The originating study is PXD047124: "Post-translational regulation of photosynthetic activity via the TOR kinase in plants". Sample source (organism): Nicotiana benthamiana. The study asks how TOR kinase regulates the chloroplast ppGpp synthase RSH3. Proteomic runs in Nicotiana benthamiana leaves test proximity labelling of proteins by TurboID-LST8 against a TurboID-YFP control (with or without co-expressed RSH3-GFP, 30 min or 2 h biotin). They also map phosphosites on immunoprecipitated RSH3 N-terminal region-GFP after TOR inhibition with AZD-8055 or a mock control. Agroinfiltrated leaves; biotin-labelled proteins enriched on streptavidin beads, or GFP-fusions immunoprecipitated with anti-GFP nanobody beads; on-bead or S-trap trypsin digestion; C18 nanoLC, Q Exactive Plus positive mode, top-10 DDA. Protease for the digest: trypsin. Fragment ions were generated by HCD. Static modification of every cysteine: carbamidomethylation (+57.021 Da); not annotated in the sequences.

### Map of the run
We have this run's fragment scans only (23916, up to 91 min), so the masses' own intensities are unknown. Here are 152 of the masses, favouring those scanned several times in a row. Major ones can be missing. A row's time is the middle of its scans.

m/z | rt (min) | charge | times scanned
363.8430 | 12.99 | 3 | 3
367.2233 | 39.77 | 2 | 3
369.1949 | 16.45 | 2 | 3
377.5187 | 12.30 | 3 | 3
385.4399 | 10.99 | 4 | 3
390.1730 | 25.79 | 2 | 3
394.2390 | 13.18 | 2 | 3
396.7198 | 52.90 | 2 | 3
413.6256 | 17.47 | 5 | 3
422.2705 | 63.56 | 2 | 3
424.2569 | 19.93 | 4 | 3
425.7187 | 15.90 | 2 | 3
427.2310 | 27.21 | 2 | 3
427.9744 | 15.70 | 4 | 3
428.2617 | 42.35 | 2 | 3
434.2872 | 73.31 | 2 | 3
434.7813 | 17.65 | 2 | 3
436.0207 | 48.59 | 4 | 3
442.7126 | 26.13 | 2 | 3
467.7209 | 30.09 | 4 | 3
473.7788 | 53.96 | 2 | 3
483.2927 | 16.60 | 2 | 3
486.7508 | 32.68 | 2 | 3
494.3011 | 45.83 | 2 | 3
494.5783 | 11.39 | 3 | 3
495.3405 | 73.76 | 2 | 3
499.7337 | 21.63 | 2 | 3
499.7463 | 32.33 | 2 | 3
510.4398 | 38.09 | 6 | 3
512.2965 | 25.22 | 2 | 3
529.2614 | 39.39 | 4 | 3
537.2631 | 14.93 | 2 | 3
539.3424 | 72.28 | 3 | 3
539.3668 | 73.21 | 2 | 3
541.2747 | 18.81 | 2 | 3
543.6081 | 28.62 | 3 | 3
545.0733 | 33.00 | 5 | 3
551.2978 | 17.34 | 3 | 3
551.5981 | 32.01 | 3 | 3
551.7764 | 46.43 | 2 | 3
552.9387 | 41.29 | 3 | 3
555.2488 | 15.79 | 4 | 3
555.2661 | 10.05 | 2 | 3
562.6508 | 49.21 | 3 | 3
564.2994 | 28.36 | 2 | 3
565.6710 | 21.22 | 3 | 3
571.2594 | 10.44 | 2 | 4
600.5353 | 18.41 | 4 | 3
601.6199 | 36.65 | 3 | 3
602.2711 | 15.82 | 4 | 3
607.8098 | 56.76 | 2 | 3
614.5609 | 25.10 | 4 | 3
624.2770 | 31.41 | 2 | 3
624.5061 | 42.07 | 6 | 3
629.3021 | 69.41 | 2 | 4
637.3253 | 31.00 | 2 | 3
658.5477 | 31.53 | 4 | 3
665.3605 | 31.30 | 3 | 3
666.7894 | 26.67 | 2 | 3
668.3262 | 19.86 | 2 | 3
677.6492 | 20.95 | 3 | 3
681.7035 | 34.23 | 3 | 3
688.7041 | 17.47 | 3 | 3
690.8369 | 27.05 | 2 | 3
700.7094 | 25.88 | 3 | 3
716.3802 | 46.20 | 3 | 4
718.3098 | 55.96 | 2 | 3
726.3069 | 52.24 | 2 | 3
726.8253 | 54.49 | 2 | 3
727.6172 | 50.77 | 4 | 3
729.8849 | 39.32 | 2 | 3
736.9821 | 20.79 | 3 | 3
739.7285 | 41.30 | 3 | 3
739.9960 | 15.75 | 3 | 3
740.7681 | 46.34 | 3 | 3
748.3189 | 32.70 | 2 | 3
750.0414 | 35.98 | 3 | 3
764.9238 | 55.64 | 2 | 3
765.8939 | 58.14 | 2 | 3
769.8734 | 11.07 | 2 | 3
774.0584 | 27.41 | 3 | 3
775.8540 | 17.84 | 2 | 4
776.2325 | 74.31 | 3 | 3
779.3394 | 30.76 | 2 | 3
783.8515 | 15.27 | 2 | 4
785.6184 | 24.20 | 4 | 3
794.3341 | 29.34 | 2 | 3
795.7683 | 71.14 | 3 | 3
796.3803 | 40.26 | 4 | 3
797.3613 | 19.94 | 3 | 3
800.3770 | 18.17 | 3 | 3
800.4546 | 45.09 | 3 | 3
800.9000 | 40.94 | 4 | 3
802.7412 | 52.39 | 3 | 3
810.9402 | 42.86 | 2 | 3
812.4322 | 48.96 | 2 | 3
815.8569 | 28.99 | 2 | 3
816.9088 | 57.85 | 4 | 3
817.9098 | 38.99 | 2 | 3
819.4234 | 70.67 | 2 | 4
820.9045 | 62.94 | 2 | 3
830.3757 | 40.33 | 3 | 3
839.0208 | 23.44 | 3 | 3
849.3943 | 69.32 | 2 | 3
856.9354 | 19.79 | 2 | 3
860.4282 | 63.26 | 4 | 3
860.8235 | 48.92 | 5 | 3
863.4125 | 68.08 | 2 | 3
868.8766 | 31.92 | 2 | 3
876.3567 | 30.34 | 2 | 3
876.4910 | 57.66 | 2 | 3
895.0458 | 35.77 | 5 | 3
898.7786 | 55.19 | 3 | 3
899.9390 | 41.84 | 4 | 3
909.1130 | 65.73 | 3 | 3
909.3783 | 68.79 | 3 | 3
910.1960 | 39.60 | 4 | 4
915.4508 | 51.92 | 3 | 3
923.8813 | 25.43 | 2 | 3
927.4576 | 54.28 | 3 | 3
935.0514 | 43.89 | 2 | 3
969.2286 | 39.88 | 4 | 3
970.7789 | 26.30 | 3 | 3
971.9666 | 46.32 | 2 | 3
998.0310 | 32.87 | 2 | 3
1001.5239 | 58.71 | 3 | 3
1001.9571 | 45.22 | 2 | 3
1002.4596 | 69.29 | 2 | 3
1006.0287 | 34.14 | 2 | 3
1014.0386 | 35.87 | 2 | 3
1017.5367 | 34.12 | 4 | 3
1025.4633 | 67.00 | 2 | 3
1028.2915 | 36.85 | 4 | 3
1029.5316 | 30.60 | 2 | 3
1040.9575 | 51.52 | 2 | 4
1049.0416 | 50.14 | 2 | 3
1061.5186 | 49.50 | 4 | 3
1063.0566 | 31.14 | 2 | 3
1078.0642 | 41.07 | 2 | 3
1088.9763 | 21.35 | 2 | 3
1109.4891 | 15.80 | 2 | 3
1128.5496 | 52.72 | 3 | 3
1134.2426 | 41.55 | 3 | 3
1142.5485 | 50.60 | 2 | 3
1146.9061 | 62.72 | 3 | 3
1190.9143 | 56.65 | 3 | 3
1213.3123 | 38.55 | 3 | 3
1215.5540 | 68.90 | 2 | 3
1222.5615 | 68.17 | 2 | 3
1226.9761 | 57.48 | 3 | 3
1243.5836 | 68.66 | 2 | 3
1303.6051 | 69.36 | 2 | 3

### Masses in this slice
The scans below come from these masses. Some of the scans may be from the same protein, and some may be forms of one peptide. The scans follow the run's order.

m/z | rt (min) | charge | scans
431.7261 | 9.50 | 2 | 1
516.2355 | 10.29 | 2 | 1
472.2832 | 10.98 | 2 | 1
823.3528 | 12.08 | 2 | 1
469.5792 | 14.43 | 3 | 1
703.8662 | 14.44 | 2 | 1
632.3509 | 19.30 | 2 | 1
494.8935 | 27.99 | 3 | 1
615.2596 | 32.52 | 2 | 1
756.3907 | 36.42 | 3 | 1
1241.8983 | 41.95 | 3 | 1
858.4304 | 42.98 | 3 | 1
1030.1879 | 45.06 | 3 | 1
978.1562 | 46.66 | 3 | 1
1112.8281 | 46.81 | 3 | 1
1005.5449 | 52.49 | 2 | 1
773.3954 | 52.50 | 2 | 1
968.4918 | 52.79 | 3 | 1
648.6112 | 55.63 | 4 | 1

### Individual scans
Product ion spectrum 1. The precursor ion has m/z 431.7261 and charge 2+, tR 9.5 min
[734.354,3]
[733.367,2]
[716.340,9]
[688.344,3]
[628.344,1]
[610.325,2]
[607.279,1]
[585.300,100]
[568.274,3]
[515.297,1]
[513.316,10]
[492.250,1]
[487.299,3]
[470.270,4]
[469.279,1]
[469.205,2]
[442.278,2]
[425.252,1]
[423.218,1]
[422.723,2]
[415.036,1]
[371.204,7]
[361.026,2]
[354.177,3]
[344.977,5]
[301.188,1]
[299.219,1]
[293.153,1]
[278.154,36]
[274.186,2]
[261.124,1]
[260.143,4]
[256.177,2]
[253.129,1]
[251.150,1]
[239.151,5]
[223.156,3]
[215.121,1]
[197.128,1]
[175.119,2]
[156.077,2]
First choice: VRDVDMK
Confidence: fairly high
Protein: Serine/arginine-rich splicing factor RS2Z33-like isoform X1 (LOC104216605, A0A1U7VJA2, Nicotiana sylvestris)
Annotated peaks:
239.15 → b2-NH3
256.18 → b2
260.14 → y2-H2O
261.12 → y2-NH3
278.15 → y2
293.15 → b5²⁺
354.18 → b3-NH3
371.20 → b3
422.72 → prec-H2O²⁺
423.22 → prec-NH3²⁺
442.28 → a4
470.27 → b4
492.25 → y4
568.27 → b5-NH3
585.30 → b5
607.28 → y5
688.34 → a6
716.34 → b6

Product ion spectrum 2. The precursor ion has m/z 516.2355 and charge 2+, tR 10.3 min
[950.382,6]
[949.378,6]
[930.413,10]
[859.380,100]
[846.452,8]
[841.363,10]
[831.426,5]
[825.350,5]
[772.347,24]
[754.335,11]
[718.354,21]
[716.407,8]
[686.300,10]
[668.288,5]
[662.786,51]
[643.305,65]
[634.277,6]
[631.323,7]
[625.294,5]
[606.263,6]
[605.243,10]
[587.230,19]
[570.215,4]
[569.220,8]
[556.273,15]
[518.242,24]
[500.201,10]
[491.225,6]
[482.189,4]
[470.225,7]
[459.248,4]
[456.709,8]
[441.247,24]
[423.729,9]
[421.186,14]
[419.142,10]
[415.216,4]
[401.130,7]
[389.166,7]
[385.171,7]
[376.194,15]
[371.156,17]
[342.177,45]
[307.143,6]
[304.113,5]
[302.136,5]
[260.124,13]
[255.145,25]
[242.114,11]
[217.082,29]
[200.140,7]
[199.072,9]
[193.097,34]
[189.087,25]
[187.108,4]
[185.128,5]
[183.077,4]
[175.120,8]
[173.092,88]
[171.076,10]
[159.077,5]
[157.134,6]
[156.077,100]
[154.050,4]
First choice: TASESDVSVH
Confidence: high
Protein: Glutamate decarboxylase (NtGAD2, O81101, Nicotiana tabacum)
Annotated peaks:
156.08 → y1
159.08 → AS internal
173.09 → b2
187.11 → VS internal
189.09 → SE-CO internal
199.07 → SE-H2O internal
217.08 → SE internal
242.11 → b3-H2O
255.15 → y2
260.12 → b3
302.14 → SDV internal
304.11 → SES internal
342.18 → y3
371.16 → b4-H2O
389.17 → b4
419.14 → SESD internal
421.19 → y8-H2O²⁺
441.25 → y4
456.71 → y9-H2O²⁺
556.27 → y5
625.29 → y6-H2O
643.31 → y6
754.34 → y7-H2O
772.35 → y7
841.36 → y8-H2O
859.38 → y8
930.41 → y9

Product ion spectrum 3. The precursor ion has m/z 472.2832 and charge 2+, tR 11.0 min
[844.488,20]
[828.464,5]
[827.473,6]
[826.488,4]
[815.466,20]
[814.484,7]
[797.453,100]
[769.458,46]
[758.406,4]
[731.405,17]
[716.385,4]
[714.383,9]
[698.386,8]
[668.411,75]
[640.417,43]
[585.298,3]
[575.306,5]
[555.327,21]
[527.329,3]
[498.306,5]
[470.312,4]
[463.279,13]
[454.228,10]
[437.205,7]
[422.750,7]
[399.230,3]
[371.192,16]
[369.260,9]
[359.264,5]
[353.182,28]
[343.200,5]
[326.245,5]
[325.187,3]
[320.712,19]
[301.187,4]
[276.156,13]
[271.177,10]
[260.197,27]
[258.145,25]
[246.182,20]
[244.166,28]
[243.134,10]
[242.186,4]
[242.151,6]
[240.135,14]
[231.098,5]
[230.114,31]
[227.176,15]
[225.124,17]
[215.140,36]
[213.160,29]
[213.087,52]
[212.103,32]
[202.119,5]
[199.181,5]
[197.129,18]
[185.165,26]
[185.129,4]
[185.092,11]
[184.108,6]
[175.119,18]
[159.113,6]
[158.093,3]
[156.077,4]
First choice: VLREGLEK
Confidence: low
Not ruled out: VLREGIEK (low)
Protein: Glutamate decarboxylase (NtGAD2, O81101, Nicotiana tabacum)
Annotated peaks under the best match:
185.17 → a2
213.16 → b2
258.15 → y2-H2O
276.16 → y2
369.26 → b3
399.23 → b7²⁺
422.75 → y7²⁺
463.28 → prec-H2O²⁺
470.31 → a4
498.31 → b4
527.33 → a5
555.33 → b5
575.31 → y5
640.42 → a6
668.41 → b6
714.38 → y6-NH3
731.41 → y6
769.46 → a7
797.45 → b7
826.49 → y7-H2O
827.47 → y7-NH3
844.49 → y7

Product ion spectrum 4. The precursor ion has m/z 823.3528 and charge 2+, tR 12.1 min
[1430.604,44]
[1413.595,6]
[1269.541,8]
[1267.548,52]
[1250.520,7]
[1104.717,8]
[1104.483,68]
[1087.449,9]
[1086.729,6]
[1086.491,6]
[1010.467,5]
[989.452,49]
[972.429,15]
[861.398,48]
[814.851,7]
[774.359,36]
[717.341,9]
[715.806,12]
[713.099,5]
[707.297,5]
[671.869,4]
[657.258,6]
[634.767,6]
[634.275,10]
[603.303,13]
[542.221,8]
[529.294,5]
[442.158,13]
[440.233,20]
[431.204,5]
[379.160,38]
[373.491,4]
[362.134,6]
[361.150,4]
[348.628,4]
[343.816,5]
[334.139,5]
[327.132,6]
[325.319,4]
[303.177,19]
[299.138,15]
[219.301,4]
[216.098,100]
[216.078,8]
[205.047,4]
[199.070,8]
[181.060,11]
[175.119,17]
First choice: SQYYDQSGNYHQR
Confidence: high
Protein: Uncharacterized protein LOC104233745 isoform X1 (LOC104233745, A0A1U7XEV8, Nicotiana sylvestris)
Annotated peaks:
175.12 → y1
199.07 → b2-NH3
216.10 → b2
299.14 → YY-CO internal
303.18 → y2
327.13 → YY internal
361.15 → b3-H2O
362.13 → b3-NH3
379.16 → b3
431.20 → y7²⁺
440.23 → y3
442.16 → YYD internal
542.22 → b4
603.30 → y4
634.28 → y10²⁺
657.26 → b5
707.30 → y11-NH3²⁺
715.81 → y11²⁺
717.34 → y5
774.36 → y6
861.40 → y7
972.43 → y8-NH3
989.45 → y8
1087.45 → y9-NH3
1104.48 → y9
1250.52 → y10-NH3
1267.55 → y10
1413.60 → y11-NH3
1430.60 → y11

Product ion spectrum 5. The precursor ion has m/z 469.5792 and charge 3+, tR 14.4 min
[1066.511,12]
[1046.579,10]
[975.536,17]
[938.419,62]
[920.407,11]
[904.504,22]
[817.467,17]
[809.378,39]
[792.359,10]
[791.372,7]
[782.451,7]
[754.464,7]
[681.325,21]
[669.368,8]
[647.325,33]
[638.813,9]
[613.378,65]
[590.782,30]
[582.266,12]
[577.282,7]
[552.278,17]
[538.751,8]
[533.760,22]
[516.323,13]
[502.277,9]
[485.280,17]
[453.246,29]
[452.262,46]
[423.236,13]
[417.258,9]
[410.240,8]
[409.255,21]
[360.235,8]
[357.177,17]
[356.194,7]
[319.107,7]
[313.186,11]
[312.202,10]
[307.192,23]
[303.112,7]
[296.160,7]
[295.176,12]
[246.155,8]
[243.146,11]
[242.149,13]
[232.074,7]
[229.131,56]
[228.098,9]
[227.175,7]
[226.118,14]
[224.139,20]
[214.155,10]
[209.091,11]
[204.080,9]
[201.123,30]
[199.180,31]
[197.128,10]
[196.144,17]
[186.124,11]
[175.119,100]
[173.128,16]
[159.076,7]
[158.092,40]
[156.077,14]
First choice: ILNKEQEETFR
Confidence: high
Protein: a variant or close relative of Uncharacterized protein LOC104233745 isoform X1 (LOC104233745, A0A1U7XEV8, Nicotiana sylvestris)
Annotated peaks:
158.09 → y1-NH3
175.12 → y1
199.18 → a2
227.18 → b2
243.15 → NK internal
423.24 → y3
533.76 → y8²⁺
552.28 → y4
582.27 → y9-NH3²⁺
590.78 → y9²⁺
638.81 → y10-NH3²⁺
647.33 → y10²⁺
681.33 → y5
791.37 → y6-H2O
792.36 → y6-NH3
809.38 → y6
920.41 → y7-H2O
938.42 → y7
1066.51 → y8

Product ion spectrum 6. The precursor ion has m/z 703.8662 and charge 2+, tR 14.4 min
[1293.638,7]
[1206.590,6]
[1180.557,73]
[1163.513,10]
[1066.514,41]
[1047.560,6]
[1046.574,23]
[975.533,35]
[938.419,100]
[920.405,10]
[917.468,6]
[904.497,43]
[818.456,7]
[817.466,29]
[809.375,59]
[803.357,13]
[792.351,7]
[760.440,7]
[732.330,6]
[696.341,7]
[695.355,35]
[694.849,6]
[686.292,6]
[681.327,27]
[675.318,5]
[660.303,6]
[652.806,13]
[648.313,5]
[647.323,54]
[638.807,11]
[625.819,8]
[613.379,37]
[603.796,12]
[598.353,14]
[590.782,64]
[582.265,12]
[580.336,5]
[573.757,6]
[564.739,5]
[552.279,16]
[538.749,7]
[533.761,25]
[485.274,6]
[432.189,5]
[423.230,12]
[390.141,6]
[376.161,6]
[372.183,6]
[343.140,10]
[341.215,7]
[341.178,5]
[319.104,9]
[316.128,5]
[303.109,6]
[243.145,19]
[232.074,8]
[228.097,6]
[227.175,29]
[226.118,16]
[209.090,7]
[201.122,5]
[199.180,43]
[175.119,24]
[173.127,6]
Same neutral mass as scan 5, in a different charge state and at about the same time. The peaks in common include that scan's y3, y4, y6, y7, y8, y8²⁺, y9²⁺ and y10²⁺.
First choice: ILNKEQEETFR
Confidence: high
Protein: a variant or close relative of Uncharacterized protein LOC104233745 isoform X1 (LOC104233745, A0A1U7XEV8, Nicotiana sylvestris)
Annotated peaks:
175.12 → y1
199.18 → a2
227.18 → b2
243.15 → NK internal
341.22 → b3
423.23 → y3
485.27 → LNKE internal
533.76 → y8²⁺
552.28 → y4
582.27 → y9-NH3²⁺
590.78 → y9²⁺
598.35 → b5
638.81 → y10-NH3²⁺
647.32 → y10²⁺
695.36 → prec-NH3²⁺
792.35 → y6-NH3
809.38 → y6
920.41 → y7-H2O
938.42 → y7
1066.51 → y8
1180.56 → y9
1293.64 → y10

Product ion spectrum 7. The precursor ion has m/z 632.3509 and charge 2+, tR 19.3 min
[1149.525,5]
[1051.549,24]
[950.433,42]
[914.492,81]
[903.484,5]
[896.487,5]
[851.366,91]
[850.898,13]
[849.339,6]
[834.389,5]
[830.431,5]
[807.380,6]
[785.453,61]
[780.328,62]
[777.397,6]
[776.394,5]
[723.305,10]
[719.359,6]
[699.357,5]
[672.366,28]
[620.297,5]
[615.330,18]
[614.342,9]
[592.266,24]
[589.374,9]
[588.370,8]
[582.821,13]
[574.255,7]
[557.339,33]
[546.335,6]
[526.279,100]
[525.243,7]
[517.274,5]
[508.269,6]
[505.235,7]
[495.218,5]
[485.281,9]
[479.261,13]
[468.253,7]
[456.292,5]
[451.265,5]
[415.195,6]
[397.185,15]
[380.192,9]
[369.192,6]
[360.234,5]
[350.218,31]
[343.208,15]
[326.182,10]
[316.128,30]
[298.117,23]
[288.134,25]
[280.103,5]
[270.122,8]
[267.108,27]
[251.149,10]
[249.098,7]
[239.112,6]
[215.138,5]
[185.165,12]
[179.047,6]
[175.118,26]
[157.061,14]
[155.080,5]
First choice: VLHELDTLPAR
Confidence: fairly high
Protein: a variant or close relative of Glutamate decarboxylase (NtGAD2, O81101, Nicotiana tabacum)
Annotated peaks:
175.12 → y1
185.17 → a2
215.14 → TL internal
239.11 → HE-CO internal
249.10 → HE-H2O internal
251.15 → LH internal
267.11 → HE internal
326.18 → y3-NH3
343.21 → y3
350.22 → b3
380.19 → LHE internal
451.27 → a4
456.29 → y4
479.26 → b4
495.22 → HELD internal
517.27 → y9-H2O²⁺
526.28 → y9²⁺
557.34 → y5
582.82 → y10²⁺
672.37 → y6
785.45 → y7
896.49 → y8-H2O
903.48 → b8-H2O
914.49 → y8
1051.55 → y9

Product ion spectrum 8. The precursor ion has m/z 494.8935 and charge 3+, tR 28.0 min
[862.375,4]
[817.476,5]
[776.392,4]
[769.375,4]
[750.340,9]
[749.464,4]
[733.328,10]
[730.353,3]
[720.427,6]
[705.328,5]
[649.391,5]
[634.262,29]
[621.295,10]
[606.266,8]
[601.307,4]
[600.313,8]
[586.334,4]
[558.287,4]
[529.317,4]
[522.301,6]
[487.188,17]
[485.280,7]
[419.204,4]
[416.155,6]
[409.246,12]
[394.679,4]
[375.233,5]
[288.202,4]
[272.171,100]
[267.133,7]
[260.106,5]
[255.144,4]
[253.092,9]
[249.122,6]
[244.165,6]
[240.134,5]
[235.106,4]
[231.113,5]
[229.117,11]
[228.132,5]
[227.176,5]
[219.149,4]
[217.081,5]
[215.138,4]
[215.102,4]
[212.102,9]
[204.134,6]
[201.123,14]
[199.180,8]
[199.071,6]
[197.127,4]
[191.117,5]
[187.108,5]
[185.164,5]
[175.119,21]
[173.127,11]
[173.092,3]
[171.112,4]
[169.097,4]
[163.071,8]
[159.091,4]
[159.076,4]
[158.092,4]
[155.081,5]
First choice: HDYAFVEFSDPR
Confidence: high
Protein: Serine/arginine-rich splicing factor RS2Z33-like isoform X1 (LOC104216605, A0A1U7VJA2, Nicotiana sylvestris)
Annotated peaks:
158.09 → y1-NH3
175.12 → y1
201.12 → VE-CO internal
229.12 → VE internal
235.11 → YA internal
253.09 → b2
255.14 → y2-NH3
272.17 → y2
416.16 → b3
487.19 → b4
606.27 → a5
621.30 → y5
634.26 → b5
733.33 → b6
750.34 → y6
862.38 → b7

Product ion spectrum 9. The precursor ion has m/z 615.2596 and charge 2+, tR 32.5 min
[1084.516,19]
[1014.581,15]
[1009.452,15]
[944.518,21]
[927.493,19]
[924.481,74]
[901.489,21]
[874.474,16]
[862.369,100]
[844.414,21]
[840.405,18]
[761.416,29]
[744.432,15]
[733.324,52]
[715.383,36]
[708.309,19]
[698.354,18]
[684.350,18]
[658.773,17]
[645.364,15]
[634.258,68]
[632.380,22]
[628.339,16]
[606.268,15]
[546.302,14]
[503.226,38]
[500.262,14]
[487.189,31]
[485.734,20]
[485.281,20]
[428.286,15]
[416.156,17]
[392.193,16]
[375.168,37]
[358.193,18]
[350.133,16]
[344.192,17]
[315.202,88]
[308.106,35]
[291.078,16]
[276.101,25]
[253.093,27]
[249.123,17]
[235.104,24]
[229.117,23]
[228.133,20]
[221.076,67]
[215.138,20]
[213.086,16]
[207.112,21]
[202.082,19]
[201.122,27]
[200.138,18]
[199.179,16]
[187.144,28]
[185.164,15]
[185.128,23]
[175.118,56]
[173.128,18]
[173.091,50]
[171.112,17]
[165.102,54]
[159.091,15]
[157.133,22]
Compared with scan 8, the neutral mass is about 253.15 Da lighter. Recurring here: that scan's b2, b3, b4, b5, b6 and b7.
First choice: HDYAFVEFSD
Confidence: high
Protein: Serine/arginine-rich splicing factor RS2Z33-like isoform X1 (LOC104216605, A0A1U7VJA2, Nicotiana sylvestris)
Annotated peaks:
221.08 → y2
253.09 → b2
350.13 → y3-H2O
416.16 → b3
487.19 → b4
606.27 → a5
634.26 → b5
733.32 → b6
862.37 → b7
1009.45 → b8

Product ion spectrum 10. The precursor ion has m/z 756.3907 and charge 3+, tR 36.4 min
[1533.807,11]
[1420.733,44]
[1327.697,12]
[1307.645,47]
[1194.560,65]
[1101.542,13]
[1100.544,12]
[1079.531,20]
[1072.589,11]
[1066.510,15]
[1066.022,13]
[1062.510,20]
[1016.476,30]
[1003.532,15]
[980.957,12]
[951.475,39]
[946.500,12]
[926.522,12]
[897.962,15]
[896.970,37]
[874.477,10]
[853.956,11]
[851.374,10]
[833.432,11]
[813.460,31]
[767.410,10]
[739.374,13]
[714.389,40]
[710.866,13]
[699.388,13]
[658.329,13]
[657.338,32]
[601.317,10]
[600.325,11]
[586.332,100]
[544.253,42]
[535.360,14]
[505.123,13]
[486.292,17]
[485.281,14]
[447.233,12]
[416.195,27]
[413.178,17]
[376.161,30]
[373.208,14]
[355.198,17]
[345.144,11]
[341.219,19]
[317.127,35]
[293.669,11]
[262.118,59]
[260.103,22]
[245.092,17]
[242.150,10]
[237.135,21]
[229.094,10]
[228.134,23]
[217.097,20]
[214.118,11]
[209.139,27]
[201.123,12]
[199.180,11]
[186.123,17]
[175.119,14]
First choice: FNNVSATILIDQGEDDKFLK
Confidence: high
Protein: S-formylglutathione hydrolase (LOC104217807, A0A1U7VVK9, Nicotiana sylvestris)
Annotated peaks:
245.09 → b2-NH3
262.12 → b2
373.21 → SATI internal
376.16 → b3
535.36 → y4
544.25 → b5-H2O
710.87 → y12²⁺
767.41 → y13²⁺
896.97 → y16²⁺
946.50 → y17²⁺
951.48 → y8
1003.53 → y18²⁺
1062.51 → y9-NH3
1079.53 → y9
1194.56 → y10
1307.65 → y11
1420.73 → y12
1533.81 → y13

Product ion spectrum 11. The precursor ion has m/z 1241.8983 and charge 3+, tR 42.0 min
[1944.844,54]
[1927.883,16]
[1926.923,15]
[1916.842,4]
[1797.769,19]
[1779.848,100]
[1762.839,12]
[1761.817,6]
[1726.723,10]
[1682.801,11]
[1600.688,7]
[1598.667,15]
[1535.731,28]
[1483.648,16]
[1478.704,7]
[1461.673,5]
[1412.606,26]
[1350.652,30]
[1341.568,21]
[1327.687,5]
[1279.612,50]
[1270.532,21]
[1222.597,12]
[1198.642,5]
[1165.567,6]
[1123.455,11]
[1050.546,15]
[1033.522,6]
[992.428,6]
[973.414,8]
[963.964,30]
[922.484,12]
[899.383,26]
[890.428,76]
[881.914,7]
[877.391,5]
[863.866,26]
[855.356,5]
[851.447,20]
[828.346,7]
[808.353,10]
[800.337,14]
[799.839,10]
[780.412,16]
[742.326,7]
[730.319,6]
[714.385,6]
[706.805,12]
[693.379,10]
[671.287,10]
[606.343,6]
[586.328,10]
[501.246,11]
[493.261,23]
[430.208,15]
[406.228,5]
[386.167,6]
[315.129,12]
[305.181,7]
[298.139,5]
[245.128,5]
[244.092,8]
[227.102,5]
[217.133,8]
First choice: APEAAWNHDMFAAADQAFPFGQAGGDQAASSISTGTK
Confidence: high
Protein: ALY protein (aly, Q68VB5, Nicotiana benthamiana)
Annotated peaks:
217.13 → FP-CO internal
227.10 → PE internal
244.09 → DQ internal
245.13 → FP internal
298.14 → b3
305.18 → y3
315.13 → ADQ internal
386.17 → AADQ internal
406.23 → y4
430.21 → PFGQ internal
493.26 → y5
501.25 → PFGQA internal
606.34 → y6
671.29 → b12²⁺
693.38 → y7
706.81 → b13²⁺
742.33 → b14²⁺
780.41 → y8
799.84 → b15²⁺
800.34 → b15²⁺ 13C
851.45 → y9
855.36 → b16-NH3²⁺
863.87 → b16²⁺
877.39 → b8
881.91 → y19-NH3²⁺
890.43 → y19²⁺
899.38 → b17²⁺
922.48 → y10
963.96 → y20²⁺
992.43 → b9
1033.52 → y11-NH3
1050.55 → y11
1123.46 → b10
1165.57 → y12
1222.60 → y13
1270.53 → b11
1279.61 → y14
1341.57 → b12
1350.65 → y15
1412.61 → b13
1461.67 → y16-NH3
1478.70 → y16
1483.65 → b14
1535.73 → y17
1598.67 → b15
1682.80 → y18
1726.72 → b16
1762.84 → y19-NH3
1779.85 → y19
1797.77 → b17
1916.84 → a18
1926.92 → y20
1944.84 → b18

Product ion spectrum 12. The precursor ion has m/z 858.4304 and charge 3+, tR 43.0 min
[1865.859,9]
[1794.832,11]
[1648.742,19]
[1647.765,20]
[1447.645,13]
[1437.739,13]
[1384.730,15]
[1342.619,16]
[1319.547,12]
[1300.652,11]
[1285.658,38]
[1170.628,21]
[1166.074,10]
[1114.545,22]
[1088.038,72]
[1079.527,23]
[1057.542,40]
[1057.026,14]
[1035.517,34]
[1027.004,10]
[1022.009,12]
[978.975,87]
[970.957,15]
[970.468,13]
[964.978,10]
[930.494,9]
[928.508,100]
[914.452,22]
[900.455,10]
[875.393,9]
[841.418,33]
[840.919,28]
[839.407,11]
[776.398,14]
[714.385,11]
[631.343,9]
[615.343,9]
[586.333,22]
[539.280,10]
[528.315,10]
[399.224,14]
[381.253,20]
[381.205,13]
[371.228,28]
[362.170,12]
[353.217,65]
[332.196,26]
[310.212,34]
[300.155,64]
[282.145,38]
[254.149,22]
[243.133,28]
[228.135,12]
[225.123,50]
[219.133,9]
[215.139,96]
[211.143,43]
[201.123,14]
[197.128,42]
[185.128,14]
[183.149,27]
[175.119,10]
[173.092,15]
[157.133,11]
First choice: EIGVPLVAFSLKDNSQHNEFEIS
Confidence: fairly high
Protein: Glutamate decarboxylase (NtGAD2, O81101, Nicotiana tabacum)
Annotated peaks:
201.12 → y2-H2O
215.14 → a2
219.13 → y2
225.12 → b2-H2O
243.13 → b2
254.15 → GVP internal
282.15 → b3-H2O
300.16 → b3
310.21 → VPL internal
371.23 → a4
399.22 → b4
528.32 → PLVAF internal
875.39 → y7
1079.53 → y19-NH3²⁺
1088.04 → y19²⁺
1166.07 → y21²⁺
1319.55 → y11
1447.65 → y12
1647.77 → y14
1794.83 → y15
1865.86 → y16

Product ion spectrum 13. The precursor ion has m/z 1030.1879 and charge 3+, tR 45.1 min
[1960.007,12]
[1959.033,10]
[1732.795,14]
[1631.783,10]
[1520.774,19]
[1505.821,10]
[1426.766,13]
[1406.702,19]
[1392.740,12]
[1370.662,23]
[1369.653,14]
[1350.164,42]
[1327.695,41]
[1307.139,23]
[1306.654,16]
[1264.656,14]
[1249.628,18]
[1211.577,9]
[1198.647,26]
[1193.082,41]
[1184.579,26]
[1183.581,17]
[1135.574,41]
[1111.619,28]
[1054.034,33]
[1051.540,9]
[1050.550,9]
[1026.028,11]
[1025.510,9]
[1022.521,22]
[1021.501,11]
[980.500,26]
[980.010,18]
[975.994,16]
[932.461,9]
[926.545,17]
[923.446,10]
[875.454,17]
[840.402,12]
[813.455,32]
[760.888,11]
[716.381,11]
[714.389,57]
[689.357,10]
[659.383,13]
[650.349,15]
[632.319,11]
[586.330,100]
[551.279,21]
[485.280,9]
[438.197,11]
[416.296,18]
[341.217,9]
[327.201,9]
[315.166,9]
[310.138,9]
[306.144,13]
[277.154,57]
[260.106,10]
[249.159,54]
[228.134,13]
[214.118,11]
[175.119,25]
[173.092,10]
First choice: LYISNLDYGVSNEDIKELFSEAGDLKR
Confidence: high
Protein: ALY protein (aly, Q68VB5, Nicotiana benthamiana)
Annotated peaks:
175.12 → y1
228.13 → NL internal
249.16 → a2
277.15 → b2
315.17 → ISN internal
416.30 → y3
659.38 → y6
875.45 → y8
932.46 → y16²⁺
975.99 → y17²⁺
1021.50 → b9-H2O
1022.52 → y9
1025.51 → y18²⁺
1054.03 → y19²⁺
1135.57 → y20²⁺
1184.58 → y21-NH3²⁺
1193.08 → y21²⁺
1249.63 → y22²⁺
1264.66 → y11
1306.65 → y23²⁺
1350.16 → y24²⁺
1392.74 → y12
1406.70 → y25²⁺
1505.82 → y13

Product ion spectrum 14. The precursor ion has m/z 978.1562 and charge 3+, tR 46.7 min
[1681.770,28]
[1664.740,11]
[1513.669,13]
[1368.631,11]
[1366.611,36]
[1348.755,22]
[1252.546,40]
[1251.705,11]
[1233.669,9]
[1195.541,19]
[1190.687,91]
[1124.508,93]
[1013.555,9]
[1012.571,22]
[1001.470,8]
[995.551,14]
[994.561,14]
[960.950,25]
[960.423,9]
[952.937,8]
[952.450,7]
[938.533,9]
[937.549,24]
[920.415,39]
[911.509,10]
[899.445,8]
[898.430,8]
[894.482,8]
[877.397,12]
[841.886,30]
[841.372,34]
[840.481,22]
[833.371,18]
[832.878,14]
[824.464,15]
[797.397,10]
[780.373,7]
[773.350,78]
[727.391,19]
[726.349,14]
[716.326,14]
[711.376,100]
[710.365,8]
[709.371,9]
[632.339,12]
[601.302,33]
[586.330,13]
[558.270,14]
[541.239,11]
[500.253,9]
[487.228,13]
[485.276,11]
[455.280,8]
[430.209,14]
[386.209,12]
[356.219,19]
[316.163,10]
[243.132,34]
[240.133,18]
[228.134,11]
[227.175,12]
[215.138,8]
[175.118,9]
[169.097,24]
First choice: IEIVGTNIATPAAPAFNGAFGFGDTNGGPR
Confidence: high
Protein: ALY protein (aly, Q68VB5, Nicotiana benthamiana)
Annotated peaks:
169.10 → PA internal
175.12 → y1
215.14 → a2
228.13 → NI internal
240.13 → PAA internal
243.13 → b2
316.16 → PAF internal
356.22 → b3
386.21 → y4
430.21 → PAFN internal
455.28 → b4
487.23 → PAFNG internal
500.25 → y5
601.30 → y6
709.37 → b7-H2O
710.37 → b7-NH3
716.33 → y7
727.39 → b7
773.35 → y8
832.88 → y17-NH3²⁺
840.48 → b8
841.37 → y17²⁺
894.48 → b9-NH3
911.51 → b9
920.42 → y9
952.45 → y20-NH3²⁺
960.42 → y10-NH3
960.95 → y20²⁺
994.56 → b10-H2O
995.55 → b10-NH3
1012.57 → b10
1124.51 → y11
1195.54 → y12
1233.67 → b13-H2O
1251.71 → b13
1252.55 → y13
1348.76 → b14
1366.61 → y14
1513.67 → y15
1664.74 → y17-NH3
1681.77 → y17

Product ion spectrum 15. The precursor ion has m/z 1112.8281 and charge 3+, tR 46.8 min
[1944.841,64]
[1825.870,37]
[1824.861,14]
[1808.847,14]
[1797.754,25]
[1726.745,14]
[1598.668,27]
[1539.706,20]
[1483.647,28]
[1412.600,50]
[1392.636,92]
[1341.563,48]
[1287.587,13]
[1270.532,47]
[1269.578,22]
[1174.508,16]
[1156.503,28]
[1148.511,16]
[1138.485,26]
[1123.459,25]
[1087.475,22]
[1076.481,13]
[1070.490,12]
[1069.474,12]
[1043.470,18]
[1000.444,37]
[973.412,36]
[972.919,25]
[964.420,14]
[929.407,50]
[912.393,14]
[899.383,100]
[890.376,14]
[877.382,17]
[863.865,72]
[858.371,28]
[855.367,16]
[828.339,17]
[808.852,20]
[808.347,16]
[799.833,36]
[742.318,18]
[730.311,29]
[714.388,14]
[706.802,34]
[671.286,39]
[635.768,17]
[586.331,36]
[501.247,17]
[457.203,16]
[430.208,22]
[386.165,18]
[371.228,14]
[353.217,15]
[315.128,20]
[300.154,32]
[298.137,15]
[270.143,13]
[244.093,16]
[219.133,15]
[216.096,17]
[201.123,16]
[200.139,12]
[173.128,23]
Against scan 11, this peptide measures about 387.21 Da lighter. Recurring here: that scan's b14²⁺, b15, b15²⁺, b16, b16²⁺, b17, b17²⁺ and b18. Shifted by that mass: scan 11's y6 to 219.13 (y2 here), y17 to 1148.51 (y13 here), y19 to 1392.64 (y15 here), y20 to 1539.71 (y16 here).
First choice: APEAAWNHDMFAAADQAFPFGQAGGDQAASSIS
Confidence: fairly high
Protein: ALY protein (aly, Q68VB5, Nicotiana benthamiana)
Annotated peaks:
201.12 → y2-H2O
216.10 → DQ-CO internal
219.13 → y2
244.09 → DQ internal
270.14 → a3
298.14 → b3
315.13 → ADQ internal
386.17 → AADQ internal
430.21 → PFGQ internal
501.25 → PFGQA internal
635.77 → b11²⁺
671.29 → b12²⁺
706.80 → b13²⁺
742.32 → b14²⁺
799.83 → b15²⁺
863.87 → b16²⁺
877.38 → b8
890.38 → b17-H2O²⁺
899.38 → b17²⁺
972.92 → b18²⁺
973.41 → b18²⁺ 13C
1123.46 → b10
1148.51 → y13
1270.53 → b11
1341.56 → b12
1392.64 → y15
1412.60 → b13
1483.65 → b14
1539.71 → y16
1598.67 → b15
1726.75 → b16
1797.75 → b17
1944.84 → b18

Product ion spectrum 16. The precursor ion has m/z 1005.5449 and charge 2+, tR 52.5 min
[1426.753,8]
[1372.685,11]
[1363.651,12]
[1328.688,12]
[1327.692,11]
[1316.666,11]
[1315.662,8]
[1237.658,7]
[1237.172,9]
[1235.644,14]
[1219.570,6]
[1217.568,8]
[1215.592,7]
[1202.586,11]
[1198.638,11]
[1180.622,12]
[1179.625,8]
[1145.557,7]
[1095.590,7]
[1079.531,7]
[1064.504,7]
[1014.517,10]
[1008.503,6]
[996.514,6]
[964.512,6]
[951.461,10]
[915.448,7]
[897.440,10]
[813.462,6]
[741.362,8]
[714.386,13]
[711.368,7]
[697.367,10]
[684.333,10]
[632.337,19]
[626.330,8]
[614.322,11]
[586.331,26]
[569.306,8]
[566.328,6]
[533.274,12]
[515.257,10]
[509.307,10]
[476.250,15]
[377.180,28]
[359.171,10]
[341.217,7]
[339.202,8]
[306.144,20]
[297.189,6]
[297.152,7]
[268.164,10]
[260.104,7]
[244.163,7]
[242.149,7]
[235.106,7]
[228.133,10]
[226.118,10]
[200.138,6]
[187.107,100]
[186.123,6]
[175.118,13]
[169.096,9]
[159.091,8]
First choice: SFAAVGVDPAVMGIGPAVAIPA
Confidence: high
Protein: acetyl-CoA C-acyltransferase (LOC104242888, A0A1U7YAL7, Nicotiana sylvestris)
Annotated peaks:
169.10 → y2-H2O
187.11 → y2
226.12 → GPA internal
228.13 → AVG internal
235.11 → b2
242.15 → AAV internal
268.16 → PAV internal
306.14 → b3
339.20 → IGPA internal
359.17 → b4-H2O
377.18 → b4
476.25 → b5
515.26 → b6-H2O
533.27 → b6
569.31 → PAVMGI internal
614.32 → b7-H2O
632.34 → b7
897.44 → b10-H2O
915.45 → b10
996.51 → b11-H2O
1014.52 → b11
1145.56 → b12
1202.59 → b13
1315.66 → b14
1316.67 → b14 13C
1372.69 → b15

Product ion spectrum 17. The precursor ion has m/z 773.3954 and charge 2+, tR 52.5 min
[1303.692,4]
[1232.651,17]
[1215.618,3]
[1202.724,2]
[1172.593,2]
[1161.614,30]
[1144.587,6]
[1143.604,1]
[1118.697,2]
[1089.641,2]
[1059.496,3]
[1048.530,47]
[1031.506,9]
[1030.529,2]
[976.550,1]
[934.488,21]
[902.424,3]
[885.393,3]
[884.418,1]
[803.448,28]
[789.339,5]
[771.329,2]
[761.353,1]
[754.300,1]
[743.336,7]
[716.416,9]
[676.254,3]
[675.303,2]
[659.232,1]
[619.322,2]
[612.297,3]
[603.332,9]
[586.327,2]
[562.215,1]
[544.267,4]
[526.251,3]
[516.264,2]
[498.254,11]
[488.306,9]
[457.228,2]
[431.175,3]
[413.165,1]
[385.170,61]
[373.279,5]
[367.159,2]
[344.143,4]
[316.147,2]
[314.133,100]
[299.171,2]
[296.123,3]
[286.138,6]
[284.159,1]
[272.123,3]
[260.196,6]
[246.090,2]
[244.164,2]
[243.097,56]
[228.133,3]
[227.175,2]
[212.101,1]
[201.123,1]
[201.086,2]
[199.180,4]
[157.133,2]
First choice: (+42.01)-AEAALNMSLDDLIK
Confidence: high
Protein: a variant or close relative of ALY protein (aly, Q68VB5, Nicotiana benthamiana)
Annotated peaks:
199.18 → LI-CO internal
201.09 → EA internal
201.12 → SL internal
227.18 → LI internal
228.13 → LN internal
243.10 → b2
246.09 → NM internal
260.20 → y2
272.12 → EAA internal
286.14 → a3
296.12 → b3-H2O
299.17 → ALN internal
314.13 → b3
316.15 → SLD internal
344.14 → LDD internal
367.16 → b4-H2O
373.28 → y3
385.17 → b4
431.18 → SLDD internal
457.23 → LDDL internal
488.31 → y4
498.25 → b5
603.33 → y5
612.30 → b6
716.42 → y6
743.34 → b7
803.45 → y7
934.49 → y8
1030.53 → y9-H2O
1031.51 → y9-NH3
1048.53 → y9
1143.60 → y10-H2O
1144.59 → y10-NH3
1161.61 → y10
1215.62 → y11-NH3
1232.65 → y11
1303.69 → y12

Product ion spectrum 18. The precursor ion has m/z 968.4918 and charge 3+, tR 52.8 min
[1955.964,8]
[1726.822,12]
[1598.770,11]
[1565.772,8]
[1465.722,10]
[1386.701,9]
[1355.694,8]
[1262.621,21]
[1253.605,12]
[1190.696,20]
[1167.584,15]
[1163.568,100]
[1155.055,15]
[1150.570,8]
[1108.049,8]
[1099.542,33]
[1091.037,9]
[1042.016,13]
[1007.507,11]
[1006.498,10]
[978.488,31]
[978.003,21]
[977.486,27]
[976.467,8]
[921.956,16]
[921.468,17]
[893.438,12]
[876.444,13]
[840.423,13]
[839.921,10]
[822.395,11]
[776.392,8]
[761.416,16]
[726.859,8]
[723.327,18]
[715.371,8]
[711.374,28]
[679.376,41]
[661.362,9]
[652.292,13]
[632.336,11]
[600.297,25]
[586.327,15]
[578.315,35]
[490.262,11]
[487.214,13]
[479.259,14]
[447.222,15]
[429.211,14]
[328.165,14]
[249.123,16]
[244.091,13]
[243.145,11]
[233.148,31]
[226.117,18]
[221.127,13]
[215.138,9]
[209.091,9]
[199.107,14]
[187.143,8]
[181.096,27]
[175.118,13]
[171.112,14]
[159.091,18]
First choice: NKEDLPDELIFHINYLGADQPTFTL
Confidence: high
Protein: Glutamate decarboxylase (NtGAD2, O81101, Nicotiana tabacum)
Annotated peaks:
171.11 → LG internal
181.10 → PT-H2O internal
199.11 → PT internal
215.14 → y2-H2O
221.13 → TF-CO internal
226.12 → b2-NH3
233.15 → y2
243.15 → b2
244.09 → DQ internal
249.12 → TF internal
447.22 → PTFT internal
487.21 → b4
578.32 → y5
600.30 → b5
839.92 → b14²⁺
840.42 → b14²⁺ 13C
921.47 → b15²⁺
978.00 → b16²⁺
1006.50 → b17²⁺
1042.02 → b18²⁺
1091.04 → b19-NH3²⁺
1099.54 → b19²⁺
1150.57 → b10-NH3
1155.06 → b20-NH3²⁺
1163.57 → b20²⁺
1167.58 → b10
1253.61 → b22-H2O²⁺
1262.62 → b22²⁺
1386.70 → b24²⁺

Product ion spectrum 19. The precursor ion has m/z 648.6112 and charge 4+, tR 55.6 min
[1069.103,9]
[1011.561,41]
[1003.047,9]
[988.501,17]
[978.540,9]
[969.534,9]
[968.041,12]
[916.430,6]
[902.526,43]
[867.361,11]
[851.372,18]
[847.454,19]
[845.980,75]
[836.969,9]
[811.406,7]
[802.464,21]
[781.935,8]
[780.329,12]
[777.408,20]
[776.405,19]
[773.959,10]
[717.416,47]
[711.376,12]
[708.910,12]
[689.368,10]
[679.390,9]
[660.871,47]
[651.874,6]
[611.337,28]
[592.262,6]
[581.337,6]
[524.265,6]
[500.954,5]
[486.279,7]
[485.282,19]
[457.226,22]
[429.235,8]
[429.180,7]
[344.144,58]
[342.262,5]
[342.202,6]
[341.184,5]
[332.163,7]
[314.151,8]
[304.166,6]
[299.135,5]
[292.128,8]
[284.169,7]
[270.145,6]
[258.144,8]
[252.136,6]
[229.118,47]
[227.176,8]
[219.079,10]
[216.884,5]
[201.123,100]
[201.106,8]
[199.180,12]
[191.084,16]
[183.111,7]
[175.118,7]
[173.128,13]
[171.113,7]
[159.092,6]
First choice: DLDLISMLSGLLVSRPVNSPLSHK
Confidence: high
Protein: Uncharacterized protein LOC104233745 isoform X1 (LOC104233745, A0A1U7XEV8, Nicotiana sylvestris)
Annotated peaks:
171.11 → GL internal
191.08 → SM-CO internal
199.18 → LI-CO internal
201.12 → a2
219.08 → SM internal
227.18 → LI internal
229.12 → b2
258.14 → LSG internal
284.17 → y2
299.14 → NSP internal
314.15 → ISM-H2O internal
332.16 → ISM internal
342.20 → LDL internal
344.14 → b3
429.24 → a4
457.23 → b4
581.34 → y5
611.34 → y11²⁺
651.87 → y12-H2O²⁺
660.87 → y12²⁺
708.91 → y13-NH3²⁺
717.42 → y13²⁺
773.96 → y14²⁺
802.46 → y15²⁺
836.97 → y16-H2O²⁺
845.98 → y16²⁺
847.45 → b16-NH3²⁺
902.53 → y17²⁺
968.04 → y18²⁺
978.54 → y9
988.50 → b9
1003.05 → y19-NH3²⁺
1011.56 → y19²⁺

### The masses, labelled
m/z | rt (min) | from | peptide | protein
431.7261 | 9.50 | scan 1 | VRDVDMK | Serine/arginine-rich splicing factor RS2Z33-like isoform X1 (A0A1U7VJA2)
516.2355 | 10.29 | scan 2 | TASESDVSVH | NtGAD2
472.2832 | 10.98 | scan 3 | VLREGLEK (I or L uncertain) | NtGAD2
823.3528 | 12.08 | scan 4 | SQYYDQSGNYHQR | Uncharacterized protein LOC104233745 isoform X1 (A0A1U7XEV8)
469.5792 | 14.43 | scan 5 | ILNKEQEETFR | a variant or close relative of Uncharacterized protein LOC104233745 isoform X1 (A0A1U7XEV8)
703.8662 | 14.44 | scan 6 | ILNKEQEETFR | a variant or close relative of Uncharacterized protein LOC104233745 isoform X1 (A0A1U7XEV8)
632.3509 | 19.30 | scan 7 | VLHELDTLPAR | a variant or close relative of NtGAD2
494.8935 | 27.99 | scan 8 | HDYAFVEFSDPR | Serine/arginine-rich splicing factor RS2Z33-like isoform X1 (A0A1U7VJA2)
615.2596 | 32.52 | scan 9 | HDYAFVEFSD | Serine/arginine-rich splicing factor RS2Z33-like isoform X1 (A0A1U7VJA2)
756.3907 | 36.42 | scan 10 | FNNVSATILIDQGEDDKFLK | S-formylglutathione hydrolase (A0A1U7VVK9)
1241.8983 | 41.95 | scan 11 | APEAAWNHDMFAAADQAFPFGQAGGDQAASSISTGTK | aly
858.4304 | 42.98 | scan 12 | EIGVPLVAFSLKDNSQHNEFEIS | NtGAD2
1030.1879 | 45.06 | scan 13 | LYISNLDYGVSNEDIKELFSEAGDLKR | aly
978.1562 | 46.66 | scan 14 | IEIVGTNIATPAAPAFNGAFGFGDTNGGPR | aly
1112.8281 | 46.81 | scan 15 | APEAAWNHDMFAAADQAFPFGQAGGDQAASSIS | aly
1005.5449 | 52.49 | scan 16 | SFAAVGVDPAVMGIGPAVAIPA | acetyl-CoA C-acyltransferase (A0A1U7YAL7)
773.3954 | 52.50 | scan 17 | (+42.01)-AEAALNMSLDDLIK | a variant or close relative of aly
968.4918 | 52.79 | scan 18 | NKEDLPDELIFHINYLGADQPTFTL | NtGAD2
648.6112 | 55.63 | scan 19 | DLDLISMLSGLLVSRPVNSPLSHK | Uncharacterized protein LOC104233745 isoform X1 (A0A1U7XEV8)

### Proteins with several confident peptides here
- Scans 1, 8 and 9: 3 peptides of Serine/arginine-rich splicing factor RS2Z33-like isoform X1 (LOC104216605, A0A1U7VJA2, Nicotiana sylvestris). These scans cover residues 38-56 of its 319 residues.
- Scans 2, 3, 7, 12 and 18: 5 peptides of Glutamate decarboxylase (NtGAD2, O81101, Nicotiana tabacum) or of its close relatives.
- Scans 4, 5, 6 and 19: 3 peptides of Uncharacterized protein LOC104233745 isoform X1 (LOC104233745, A0A1U7XEV8, Nicotiana sylvestris) or of its close relatives.
- Scans 11, 13, 14, 15 and 17: 5 peptides of ALY protein (aly, Q68VB5, Nicotiana benthamiana) or of its close relatives.